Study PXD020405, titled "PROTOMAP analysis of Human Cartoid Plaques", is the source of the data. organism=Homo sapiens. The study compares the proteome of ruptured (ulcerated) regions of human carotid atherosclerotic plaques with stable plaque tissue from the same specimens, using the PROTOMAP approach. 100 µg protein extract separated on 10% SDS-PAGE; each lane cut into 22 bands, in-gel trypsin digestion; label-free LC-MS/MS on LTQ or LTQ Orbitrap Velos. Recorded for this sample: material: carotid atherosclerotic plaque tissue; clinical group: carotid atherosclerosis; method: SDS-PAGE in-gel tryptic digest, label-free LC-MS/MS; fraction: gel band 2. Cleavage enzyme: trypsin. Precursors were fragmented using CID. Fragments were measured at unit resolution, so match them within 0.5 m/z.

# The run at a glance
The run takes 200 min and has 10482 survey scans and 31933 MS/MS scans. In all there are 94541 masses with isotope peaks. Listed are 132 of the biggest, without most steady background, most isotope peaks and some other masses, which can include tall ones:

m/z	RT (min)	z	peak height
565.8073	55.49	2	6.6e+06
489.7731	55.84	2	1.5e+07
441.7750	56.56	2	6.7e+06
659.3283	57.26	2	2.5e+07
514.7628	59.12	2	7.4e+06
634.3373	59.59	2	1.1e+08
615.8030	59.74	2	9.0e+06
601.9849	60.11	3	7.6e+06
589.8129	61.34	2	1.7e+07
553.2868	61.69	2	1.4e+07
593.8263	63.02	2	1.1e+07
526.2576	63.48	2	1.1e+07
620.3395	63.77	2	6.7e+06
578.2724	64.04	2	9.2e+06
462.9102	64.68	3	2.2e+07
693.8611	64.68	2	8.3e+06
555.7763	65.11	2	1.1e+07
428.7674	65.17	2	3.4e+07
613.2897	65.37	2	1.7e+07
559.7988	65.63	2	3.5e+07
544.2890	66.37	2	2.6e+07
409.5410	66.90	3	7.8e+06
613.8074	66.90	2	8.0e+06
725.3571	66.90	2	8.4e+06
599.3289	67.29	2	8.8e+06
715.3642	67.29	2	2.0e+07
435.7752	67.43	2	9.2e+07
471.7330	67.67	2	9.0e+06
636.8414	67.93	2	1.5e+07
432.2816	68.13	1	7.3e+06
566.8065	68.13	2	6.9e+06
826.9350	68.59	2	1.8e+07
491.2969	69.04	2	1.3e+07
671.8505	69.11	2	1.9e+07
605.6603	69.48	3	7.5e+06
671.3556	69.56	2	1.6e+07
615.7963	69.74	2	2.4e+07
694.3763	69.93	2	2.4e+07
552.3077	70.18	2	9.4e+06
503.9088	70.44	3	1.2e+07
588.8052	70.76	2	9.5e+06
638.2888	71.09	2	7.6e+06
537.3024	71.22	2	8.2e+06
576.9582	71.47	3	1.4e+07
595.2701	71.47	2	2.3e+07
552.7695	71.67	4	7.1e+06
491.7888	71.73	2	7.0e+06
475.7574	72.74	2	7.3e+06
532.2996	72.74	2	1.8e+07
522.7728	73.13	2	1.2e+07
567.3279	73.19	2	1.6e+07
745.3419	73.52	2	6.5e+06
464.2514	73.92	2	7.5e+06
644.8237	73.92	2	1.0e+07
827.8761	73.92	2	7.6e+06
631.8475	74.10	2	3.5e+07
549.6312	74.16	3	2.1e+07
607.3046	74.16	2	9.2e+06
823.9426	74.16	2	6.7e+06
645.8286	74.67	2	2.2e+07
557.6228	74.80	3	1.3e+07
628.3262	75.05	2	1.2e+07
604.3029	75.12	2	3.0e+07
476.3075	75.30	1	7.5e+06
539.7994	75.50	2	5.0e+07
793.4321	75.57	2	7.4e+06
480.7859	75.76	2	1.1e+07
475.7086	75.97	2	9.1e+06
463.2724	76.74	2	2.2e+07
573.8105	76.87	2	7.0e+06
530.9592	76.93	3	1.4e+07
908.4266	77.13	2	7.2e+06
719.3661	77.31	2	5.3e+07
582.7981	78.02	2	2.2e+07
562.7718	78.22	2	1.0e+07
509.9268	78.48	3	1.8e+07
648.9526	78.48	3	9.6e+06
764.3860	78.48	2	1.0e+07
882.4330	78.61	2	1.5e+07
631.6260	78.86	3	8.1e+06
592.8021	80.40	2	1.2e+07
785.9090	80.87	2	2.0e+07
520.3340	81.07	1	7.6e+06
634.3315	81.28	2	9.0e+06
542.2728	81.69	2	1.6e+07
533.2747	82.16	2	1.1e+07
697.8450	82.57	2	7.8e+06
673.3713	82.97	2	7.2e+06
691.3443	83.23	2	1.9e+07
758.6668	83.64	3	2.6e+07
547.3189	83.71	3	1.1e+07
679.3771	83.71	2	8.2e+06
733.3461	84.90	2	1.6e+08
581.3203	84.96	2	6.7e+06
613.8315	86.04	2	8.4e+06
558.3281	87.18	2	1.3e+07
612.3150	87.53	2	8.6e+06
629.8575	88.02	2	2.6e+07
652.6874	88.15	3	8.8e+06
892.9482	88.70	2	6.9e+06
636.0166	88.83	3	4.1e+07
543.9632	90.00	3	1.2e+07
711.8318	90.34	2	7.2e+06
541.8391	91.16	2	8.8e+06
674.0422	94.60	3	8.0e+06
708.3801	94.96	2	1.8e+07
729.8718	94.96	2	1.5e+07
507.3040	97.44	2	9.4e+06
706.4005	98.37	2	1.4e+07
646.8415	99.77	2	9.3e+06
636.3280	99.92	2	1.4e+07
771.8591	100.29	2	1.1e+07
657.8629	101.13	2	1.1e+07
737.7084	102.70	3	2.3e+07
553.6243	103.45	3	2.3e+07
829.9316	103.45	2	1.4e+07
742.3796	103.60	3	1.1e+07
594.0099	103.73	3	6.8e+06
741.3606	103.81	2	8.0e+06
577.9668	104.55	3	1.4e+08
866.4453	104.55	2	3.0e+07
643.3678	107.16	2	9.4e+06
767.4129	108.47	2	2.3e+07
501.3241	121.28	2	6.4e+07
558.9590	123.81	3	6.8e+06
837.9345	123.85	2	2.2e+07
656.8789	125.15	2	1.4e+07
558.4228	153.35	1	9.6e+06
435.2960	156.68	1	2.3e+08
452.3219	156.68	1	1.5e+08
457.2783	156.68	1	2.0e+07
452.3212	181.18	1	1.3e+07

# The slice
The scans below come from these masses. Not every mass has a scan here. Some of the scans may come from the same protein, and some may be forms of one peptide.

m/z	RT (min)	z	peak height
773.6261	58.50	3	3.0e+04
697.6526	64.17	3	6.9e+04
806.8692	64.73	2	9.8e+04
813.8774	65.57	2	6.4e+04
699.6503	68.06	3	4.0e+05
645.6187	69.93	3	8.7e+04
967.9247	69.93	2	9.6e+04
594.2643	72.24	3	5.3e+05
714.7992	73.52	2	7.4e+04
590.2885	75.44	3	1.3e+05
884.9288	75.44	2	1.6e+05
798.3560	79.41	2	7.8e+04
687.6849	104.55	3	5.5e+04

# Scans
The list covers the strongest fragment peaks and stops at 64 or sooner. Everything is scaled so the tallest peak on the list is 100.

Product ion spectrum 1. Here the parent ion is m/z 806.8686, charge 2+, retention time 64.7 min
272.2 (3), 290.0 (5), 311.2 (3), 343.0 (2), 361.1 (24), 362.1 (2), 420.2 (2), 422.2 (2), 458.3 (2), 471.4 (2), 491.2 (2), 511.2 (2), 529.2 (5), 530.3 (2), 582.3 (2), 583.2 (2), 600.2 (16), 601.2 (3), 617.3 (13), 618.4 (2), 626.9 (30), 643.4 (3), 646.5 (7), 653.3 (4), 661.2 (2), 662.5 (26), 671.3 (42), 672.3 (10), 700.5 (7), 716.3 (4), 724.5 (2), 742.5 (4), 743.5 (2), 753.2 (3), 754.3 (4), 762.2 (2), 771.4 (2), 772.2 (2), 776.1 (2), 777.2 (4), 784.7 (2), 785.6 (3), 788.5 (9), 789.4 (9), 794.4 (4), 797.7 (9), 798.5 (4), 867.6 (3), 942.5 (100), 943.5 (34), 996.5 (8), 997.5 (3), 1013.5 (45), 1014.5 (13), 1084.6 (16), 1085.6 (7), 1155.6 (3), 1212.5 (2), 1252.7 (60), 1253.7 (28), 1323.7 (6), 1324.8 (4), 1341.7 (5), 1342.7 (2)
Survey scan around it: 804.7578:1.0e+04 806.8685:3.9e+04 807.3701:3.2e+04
Possible identities: {"C[Carbamidomethyl]EAPAAAPEVSEEPR": "almost certain, 99%"}
Assigned peaks:
y8+	942.5
y12+	1252.7
y9+	1013.5
b7+	671.3
y8+ iso1	943.5
y12++	626.9
y12+ iso1	1253.7
y13++	662.5
b3+	361.1
b6+	600.2
y10+	1084.6
y5+	617.3
y9+ iso1	1014.5
b7+ iso1	672.3
p-H2O++	797.7
b10+	996.5
y10+ iso1	1085.6
y13+	1323.7
b5+	529.2
b2+	290.0
b13+	1341.7
y6+	716.3
y13+ iso1	1324.8
b7-H2O+	653.3
y2+	272.2
y11+	1155.6
a7+	643.4
b6+ iso1	601.2
b10+ iso1	997.5
y5+ iso1	618.4
b3+ iso1	362.1
b12+	1212.5
b6-NH3+	583.2
b5-H2O+	511.2
b6-H2O+	582.3
b13+ iso1	1342.7
y4+	530.3
b4+	458.3

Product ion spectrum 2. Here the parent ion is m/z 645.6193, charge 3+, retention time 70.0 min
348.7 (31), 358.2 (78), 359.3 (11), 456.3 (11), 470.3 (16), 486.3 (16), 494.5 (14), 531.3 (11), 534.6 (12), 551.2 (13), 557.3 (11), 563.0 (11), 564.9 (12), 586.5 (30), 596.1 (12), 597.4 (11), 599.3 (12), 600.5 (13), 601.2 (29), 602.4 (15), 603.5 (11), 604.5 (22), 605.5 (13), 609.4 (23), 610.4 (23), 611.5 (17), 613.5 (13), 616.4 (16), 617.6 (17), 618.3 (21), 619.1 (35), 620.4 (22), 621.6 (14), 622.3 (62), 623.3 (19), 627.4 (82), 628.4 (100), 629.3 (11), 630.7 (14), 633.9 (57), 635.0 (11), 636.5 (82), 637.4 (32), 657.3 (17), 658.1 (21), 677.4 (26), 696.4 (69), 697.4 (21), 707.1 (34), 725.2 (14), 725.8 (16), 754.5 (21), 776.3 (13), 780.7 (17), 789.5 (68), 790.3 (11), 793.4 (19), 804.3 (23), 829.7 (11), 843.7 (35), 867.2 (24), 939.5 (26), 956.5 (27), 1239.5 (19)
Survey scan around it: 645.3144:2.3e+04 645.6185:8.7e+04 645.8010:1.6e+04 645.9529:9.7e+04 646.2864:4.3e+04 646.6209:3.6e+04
Possible identities: {"C[Carbamidomethyl]E[Methyl]SC[Carbamidomethyl]APGYEGNPIQPGGK": "highly likely, 85%", "none of these": "less likely, 15%"}
Assigned peaks:
y4+	358.2
y7+	696.4
b14++	789.5
b5+	622.3
y7++	348.7
b8+	939.5
b11++	620.4
y7+ iso1	697.4
b5+ iso1	623.3
b11+	1239.5
y13++	657.3
y5+	486.3
b7+	776.3
b4+	551.2
y6+	599.3
y4+ iso1	359.3

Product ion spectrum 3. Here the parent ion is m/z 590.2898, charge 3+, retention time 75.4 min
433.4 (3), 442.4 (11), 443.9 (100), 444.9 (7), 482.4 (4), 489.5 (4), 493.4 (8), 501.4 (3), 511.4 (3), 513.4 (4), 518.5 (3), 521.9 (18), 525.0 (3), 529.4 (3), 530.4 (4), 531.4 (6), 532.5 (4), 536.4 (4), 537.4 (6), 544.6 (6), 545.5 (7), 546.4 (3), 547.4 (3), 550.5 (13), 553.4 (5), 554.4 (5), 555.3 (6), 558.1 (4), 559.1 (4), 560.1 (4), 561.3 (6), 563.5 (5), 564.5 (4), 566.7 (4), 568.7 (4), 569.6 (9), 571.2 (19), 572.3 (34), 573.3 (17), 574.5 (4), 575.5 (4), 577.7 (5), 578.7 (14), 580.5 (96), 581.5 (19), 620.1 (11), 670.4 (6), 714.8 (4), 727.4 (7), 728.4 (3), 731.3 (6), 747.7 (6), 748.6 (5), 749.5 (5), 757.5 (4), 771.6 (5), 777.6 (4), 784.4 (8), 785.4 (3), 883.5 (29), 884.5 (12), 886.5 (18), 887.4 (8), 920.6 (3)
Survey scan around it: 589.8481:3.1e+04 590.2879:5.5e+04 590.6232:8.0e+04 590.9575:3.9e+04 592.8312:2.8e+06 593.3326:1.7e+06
Possible identities: {"ELQC[Carbamidomethyl]PVGVPC[Carbamidomethyl]QQTPR": "highly likely, 90%"}
Assigned peaks:
y7++	443.9
b8+	883.5
y10++ or b10++	571.2
y9++	521.9
y7+	886.5
b8+ iso1	884.5
y11++	620.1
b8++	442.4
b7+	784.4
y7+ iso1	887.4
b6+	727.4
b6+ iso1	728.4
b7+ iso1	785.4

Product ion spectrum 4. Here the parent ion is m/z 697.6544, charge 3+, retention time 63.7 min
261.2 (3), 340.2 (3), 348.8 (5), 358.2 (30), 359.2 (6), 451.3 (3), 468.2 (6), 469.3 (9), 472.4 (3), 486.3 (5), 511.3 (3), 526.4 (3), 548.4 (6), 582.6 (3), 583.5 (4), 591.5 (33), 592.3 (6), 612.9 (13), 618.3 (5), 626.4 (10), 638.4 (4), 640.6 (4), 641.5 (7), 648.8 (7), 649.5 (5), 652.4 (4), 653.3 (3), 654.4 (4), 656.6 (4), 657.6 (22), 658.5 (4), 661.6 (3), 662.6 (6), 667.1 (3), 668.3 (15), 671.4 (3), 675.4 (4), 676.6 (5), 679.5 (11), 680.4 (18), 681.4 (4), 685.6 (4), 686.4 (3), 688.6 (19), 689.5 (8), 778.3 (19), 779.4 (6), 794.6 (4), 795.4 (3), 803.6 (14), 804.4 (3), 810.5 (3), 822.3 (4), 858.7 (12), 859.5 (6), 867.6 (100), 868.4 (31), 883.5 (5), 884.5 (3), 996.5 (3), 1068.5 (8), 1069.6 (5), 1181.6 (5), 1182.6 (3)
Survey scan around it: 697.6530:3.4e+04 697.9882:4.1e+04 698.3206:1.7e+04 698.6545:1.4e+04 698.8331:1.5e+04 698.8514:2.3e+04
Possible identities: {"RC[Carbamidomethyl]E[Methyl]SC[Carbamidomethyl]APGYEGNPIQPGGK": "less likely, 20%", "R[Methyl]C[Carbamidomethyl]ESC[Carbamidomethyl]APGYEGNPIQPGGK": "less likely, 15%", "none of these": "more likely than not, 65%"}
Assigned peaks (top candidate):
b15++ or y9+	867.6
y4+	358.2
y13++	657.6
b6+	778.3
b14++	803.6
b10++	612.9
b15-H2O++	858.7
y7-NH3+	679.5
y5-NH3+	469.3
b11++	641.5
b9++	548.4
y5-H2O+	468.2
y4+ iso1	359.2
b6+ iso1	779.4
y5+	486.3
y8+	810.5
y3+	261.2
y10+	996.5

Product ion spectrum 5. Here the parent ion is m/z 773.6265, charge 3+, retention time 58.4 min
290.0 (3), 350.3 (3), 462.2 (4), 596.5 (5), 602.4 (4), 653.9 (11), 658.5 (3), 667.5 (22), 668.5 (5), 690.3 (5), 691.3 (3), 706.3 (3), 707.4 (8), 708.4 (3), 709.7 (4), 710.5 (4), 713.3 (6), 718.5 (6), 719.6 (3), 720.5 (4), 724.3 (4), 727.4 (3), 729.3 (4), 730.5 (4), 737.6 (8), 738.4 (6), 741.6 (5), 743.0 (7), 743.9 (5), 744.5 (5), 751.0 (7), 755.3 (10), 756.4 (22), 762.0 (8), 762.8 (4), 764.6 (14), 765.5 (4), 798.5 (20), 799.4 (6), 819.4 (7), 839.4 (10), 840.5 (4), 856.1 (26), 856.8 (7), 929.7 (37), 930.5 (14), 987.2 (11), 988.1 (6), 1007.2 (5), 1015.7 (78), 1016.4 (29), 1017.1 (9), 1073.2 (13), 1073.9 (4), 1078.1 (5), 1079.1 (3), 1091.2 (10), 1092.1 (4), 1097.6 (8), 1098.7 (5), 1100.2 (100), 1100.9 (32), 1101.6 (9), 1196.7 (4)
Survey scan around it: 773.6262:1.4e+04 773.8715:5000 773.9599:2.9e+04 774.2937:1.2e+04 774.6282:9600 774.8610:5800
Possible identities: {"C[Propionamide]DGDFDC[Carbamidomethyl]EDRTDEANC[Carbamidomethyl]PTK": "highly likely, 90%"}
Assigned peaks:
y17++	1015.7
y15++	929.7
y14++	856.1
y13++	798.5
y18++	1073.2
y16++	987.2
y11++	653.9
y7+	819.4
y12++	718.5
y10++	596.5
y6+	690.3
b6+	724.3
b4+	462.2
b2+	290.0
b6-H2O+	706.3

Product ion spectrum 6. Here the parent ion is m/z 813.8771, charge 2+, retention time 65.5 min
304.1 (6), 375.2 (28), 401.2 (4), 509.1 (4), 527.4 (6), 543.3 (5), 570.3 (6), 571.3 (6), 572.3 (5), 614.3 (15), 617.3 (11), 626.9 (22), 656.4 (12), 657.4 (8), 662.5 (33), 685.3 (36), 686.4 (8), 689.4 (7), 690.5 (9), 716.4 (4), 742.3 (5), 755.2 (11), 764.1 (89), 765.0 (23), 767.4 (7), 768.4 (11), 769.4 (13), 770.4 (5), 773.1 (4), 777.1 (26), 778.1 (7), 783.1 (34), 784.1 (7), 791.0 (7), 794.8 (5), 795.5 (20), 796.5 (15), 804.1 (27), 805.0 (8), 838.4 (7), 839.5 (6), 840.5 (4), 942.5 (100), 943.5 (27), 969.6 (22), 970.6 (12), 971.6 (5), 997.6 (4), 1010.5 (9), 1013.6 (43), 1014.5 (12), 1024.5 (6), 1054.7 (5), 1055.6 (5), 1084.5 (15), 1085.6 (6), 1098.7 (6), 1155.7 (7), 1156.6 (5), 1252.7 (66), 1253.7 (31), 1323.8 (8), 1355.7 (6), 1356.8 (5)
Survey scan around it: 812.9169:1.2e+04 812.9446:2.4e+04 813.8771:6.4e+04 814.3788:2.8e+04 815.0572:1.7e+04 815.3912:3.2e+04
Relative to scan 1, this peptide measures about 14.02 Da heavier. The peaks in common include scan 1's y8+, y9+, y10+, y11+, y12+, y12++, y13+ and y13++. Shifted by that mass: that scan's b2+ to 304.1, b3+ to 375.2, b5+ to 543.3, b6+ to 614.3, b7+ to 685.3.
Possible identities: {"C[Propionamide]EAPAAAPEVSEEPR": "more likely than not, 75%", "none of these": "less likely, 25%"}
Assigned peaks:
y8+	942.5
y12+	1252.7
y9+	1013.6
b7+	685.3
y13++	662.5
y12+ iso1	1253.7
b3+	375.2
y8+ iso1	943.5
y12++	626.9
y10+	1084.5
b6+	614.3
y9+ iso1	1014.5
y5+	617.3
b10+	1010.5
b7+ iso1	686.4
y13+	1323.8
y11+	1155.7
b2+	304.1
b13+	1355.7
y10+ iso1	1085.6
b5+	543.3
y11+ iso1	1156.6
b13+ iso1	1356.8
y6+	716.4
y3+	401.2

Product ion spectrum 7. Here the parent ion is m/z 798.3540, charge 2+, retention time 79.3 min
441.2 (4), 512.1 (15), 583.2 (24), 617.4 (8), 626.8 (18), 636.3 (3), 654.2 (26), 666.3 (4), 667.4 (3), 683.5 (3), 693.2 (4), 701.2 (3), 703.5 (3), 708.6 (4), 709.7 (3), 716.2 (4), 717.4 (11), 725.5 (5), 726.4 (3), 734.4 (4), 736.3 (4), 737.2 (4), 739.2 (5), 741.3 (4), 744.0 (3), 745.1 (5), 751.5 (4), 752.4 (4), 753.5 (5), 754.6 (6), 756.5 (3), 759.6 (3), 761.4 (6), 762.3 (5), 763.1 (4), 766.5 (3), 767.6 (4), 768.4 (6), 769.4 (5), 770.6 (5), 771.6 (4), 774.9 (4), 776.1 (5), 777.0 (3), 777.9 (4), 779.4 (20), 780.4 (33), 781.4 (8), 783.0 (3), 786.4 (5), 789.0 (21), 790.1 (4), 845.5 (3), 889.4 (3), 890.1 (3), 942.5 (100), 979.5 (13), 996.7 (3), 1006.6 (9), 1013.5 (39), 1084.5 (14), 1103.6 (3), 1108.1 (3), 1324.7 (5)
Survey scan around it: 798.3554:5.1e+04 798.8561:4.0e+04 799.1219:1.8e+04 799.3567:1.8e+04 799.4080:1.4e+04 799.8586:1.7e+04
Relative to scan 1, this peptide measures about 17.03 Da lighter. The peaks in common include scan 1's y5+, y8+, y9+, y10+ and y12++. Moved by the same mass: that scan's b4+ to 441.2, b5+ to 512.1, b6+ to 583.2, b7+ to 654.2, b10+ to 979.5.
Possible identities: {"C[Pyro-carbamidomethyl]EAPAAAPEVSEEPR": "highly likely, 85%", "none of these": "less likely, 15%"}
Assigned peaks:
y8+	942.5
y9+	1013.5
b7+	654.2
b6+	583.2
y12++	626.8
b5+	512.1
y10+	1084.5
b10+	979.5
y5+	617.4
b13+	1324.7
b4+	441.2
y7+	845.5
b7-H2O+	636.3

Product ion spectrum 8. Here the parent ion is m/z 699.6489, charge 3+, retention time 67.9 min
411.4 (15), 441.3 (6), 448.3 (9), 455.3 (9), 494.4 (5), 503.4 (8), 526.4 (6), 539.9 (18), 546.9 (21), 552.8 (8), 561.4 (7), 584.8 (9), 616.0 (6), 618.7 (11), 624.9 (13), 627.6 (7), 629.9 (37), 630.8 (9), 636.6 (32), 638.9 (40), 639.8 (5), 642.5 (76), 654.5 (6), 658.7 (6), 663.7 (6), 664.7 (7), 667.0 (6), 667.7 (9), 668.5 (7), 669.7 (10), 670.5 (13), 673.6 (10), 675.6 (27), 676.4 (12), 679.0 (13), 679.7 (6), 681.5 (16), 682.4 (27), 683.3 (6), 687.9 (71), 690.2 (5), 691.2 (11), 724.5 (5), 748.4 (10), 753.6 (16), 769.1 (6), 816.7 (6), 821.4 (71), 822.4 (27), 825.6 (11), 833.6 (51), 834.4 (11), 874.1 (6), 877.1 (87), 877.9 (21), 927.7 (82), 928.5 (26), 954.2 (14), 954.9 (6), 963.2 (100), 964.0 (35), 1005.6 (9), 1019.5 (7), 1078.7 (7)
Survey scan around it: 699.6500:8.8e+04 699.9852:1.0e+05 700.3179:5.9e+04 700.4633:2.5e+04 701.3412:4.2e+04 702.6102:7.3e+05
Possible identities: {"ATATSC[Carbamidomethyl]RPC[Carbamidomethyl]PC[Propionamide]PYIDASR": "more likely than not, 75%", "none of these": "less likely, 25%"}
Assigned peaks:
y16++	963.2
y14++	877.1
y15++	927.7
y16+++	642.5
y7+	821.4
y13++	833.6
b11++	638.9
b11-H2O++	629.9
y11++	675.6
y7+ iso1	822.4
y9++	546.9
y12++	753.6
y7++	411.4
b14++	825.6
b7+	748.4
b9+	1005.6
y4+	448.3
b9++	503.4
y5+	561.4
b13++	769.1
y6+	724.5

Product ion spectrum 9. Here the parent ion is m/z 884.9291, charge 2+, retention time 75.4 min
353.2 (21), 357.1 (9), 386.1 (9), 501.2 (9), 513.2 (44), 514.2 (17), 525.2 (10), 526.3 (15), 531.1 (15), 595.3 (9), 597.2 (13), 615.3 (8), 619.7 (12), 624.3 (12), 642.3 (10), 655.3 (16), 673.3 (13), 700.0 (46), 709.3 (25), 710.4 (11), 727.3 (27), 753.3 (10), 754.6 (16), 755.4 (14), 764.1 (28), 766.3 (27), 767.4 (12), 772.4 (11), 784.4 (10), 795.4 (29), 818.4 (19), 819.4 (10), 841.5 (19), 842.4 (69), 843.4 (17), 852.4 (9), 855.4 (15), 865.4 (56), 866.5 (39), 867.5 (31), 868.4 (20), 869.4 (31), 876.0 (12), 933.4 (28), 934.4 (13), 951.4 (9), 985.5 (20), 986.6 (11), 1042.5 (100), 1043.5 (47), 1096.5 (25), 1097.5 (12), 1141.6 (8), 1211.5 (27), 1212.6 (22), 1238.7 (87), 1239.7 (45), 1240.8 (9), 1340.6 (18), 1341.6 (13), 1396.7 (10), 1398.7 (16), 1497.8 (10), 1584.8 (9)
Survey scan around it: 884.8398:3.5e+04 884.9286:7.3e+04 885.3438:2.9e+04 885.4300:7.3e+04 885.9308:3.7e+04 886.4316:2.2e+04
Possible identities: {"ELQC[Carbamidomethyl]PVGVPC[Carbamidomethyl]QQTPR": "almost certain, 99%"}
Assigned peaks:
y9+	1042.5
y11+	1238.7
b8-H2O+	865.4
y9+ iso1	1043.5
y12++	700.0
y11+ iso1	1239.7
b4-H2O+	513.2
b8-H2O+ iso1	866.5
y7-NH3+	869.4
y13++	764.1
b6+	727.3
b7-H2O+	766.3
b6-H2O+	709.3
b3-H2O+	353.2
y8+	985.5
y12+	1398.7
b4+	531.1
p-H2O++	876.0
b7-H2O+ iso1	767.4
y6-NH3+	772.4
y8+ iso1	986.6
b7+	784.4
b12+	1396.7
b13+	1497.8
y4+	501.2
y10+	1141.6

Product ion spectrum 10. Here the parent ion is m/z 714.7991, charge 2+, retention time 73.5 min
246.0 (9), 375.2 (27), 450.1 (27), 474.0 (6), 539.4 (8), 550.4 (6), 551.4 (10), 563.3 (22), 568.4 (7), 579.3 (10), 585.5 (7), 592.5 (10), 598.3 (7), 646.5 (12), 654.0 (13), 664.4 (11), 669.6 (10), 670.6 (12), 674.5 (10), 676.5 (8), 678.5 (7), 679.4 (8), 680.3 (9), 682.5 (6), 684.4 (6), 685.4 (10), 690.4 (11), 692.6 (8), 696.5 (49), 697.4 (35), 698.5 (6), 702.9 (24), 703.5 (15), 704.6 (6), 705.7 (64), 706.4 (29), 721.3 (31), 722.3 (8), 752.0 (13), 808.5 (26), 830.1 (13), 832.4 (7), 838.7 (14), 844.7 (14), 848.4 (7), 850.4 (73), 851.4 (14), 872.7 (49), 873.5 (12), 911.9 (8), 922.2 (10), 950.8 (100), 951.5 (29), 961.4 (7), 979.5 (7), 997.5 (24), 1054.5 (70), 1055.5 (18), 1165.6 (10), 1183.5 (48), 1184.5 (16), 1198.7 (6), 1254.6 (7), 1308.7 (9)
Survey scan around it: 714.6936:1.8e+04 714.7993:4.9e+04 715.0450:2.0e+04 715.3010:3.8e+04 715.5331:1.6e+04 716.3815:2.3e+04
Possible identities: {"C[Propionamide]AEGFEGTLC[Carbamidomethyl]DR": "more likely than not, 70%", "none of these": "less likely, 30%"}
Assigned peaks:
y7+	850.4
y9+	1054.5
p-H2O++	705.7
y10+	1183.5
y6+	721.3
y3+	450.1
b3+	375.2
y8+	997.5
y4+	563.3
y9+ iso1	1055.5
y10+ iso1	1184.5
y7+ iso1	851.4
y5+	664.4
b6-H2O+	690.4
y10++	592.5
b5+	579.3
y10-H2O+	1165.6
b2+	246.0
a6+	680.3
y6+ iso1	722.3
b8-H2O+	848.4
b9-H2O+	961.4
y7-H2O+	832.4

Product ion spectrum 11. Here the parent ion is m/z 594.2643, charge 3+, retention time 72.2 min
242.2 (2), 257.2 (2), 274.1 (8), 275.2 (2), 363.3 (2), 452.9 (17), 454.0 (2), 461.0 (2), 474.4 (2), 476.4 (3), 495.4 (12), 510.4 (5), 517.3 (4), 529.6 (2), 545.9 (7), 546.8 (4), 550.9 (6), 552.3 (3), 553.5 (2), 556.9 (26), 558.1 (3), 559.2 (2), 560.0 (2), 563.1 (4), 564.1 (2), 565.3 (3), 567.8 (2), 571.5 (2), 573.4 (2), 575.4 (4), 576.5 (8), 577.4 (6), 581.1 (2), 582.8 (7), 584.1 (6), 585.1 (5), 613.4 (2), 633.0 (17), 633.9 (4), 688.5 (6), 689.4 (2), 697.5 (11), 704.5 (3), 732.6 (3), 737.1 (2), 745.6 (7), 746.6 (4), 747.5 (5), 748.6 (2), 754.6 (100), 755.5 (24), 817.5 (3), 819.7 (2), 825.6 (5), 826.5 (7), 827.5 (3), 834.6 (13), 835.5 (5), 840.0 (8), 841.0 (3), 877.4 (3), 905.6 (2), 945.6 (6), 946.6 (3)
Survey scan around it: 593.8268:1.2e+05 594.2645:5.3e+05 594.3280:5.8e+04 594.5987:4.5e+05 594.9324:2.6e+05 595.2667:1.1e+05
Possible identities: {"LC[Carbamidomethyl]NEC[Propionamide]ADGSFHLSTR": "more likely than not, 70%", "none of these": "less likely, 30%"}
Assigned peaks:
y13++	754.6
y14+++	556.9
y11++	633.0
y8++	452.9
y14++	834.6
y12++	697.5
b2+	274.1
y10++	545.9
y9++	510.4
b4+	517.3
b7+	877.4
y4+	476.4
y5+	613.4
y3+	363.3

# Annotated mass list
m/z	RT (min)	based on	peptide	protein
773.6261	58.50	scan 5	C[Propionamide]DGDFDC[Carbamidomethyl]EDRTDEANC[Carbamidomethyl]PTK	HSPG2
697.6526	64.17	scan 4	RC[Carbamidomethyl]E[Methyl]SC[Carbamidomethyl]APGYEGNPIQPGGK (only a guess)	HSPG2, if the peptide is right
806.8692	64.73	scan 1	C[Carbamidomethyl]EAPAAAPEVSEEPR	NOTCH3
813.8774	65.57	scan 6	C[Propionamide]EAPAAAPEVSEEPR (uncertain)	NOTCH3, if the peptide is right
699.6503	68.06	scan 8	ATATSC[Carbamidomethyl]RPC[Carbamidomethyl]PC[Propionamide]PYIDASR (uncertain)	HSPG2, if the peptide is right
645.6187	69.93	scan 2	C[Carbamidomethyl]E[Methyl]SC[Carbamidomethyl]APGYEGNPIQPGGK	HSPG2
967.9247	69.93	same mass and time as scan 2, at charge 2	C[Carbamidomethyl]E[Methyl]SC[Carbamidomethyl]APGYEGNPIQPGGK	HSPG2
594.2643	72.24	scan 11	LC[Carbamidomethyl]NEC[Propionamide]ADGSFHLSTR (uncertain)	HSPG2, if the peptide is right
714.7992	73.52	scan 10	C[Propionamide]AEGFEGTLC[Carbamidomethyl]DR (uncertain)	NOTCH3, if the peptide is right
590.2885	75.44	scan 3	ELQC[Carbamidomethyl]PVGVPC[Carbamidomethyl]QQTPR	NOTCH3
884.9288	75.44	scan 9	ELQC[Carbamidomethyl]PVGVPC[Carbamidomethyl]QQTPR	NOTCH3
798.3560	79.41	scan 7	C[Pyro-carbamidomethyl]EAPAAAPEVSEEPR	NOTCH3
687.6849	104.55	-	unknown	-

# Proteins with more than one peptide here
- Scans 1, 3, 7 and 9: 2 peptides of Neurogenic locus notch homolog protein 3 (NOTCH3, Q9UM47). These scans cover residues 1295-1309 and 1372-1386 of its 2321 residues. Scans 6 and 10 may belong here too.
- Scans 2 and 5: 2 peptides of Basement membrane-specific heparan sulfate proteoglycan core protein (HSPG2, P98160). These scans cover residues 344-362 and 851-868 of its 4391 residues. Scans 4, 8 and 11 may belong here too.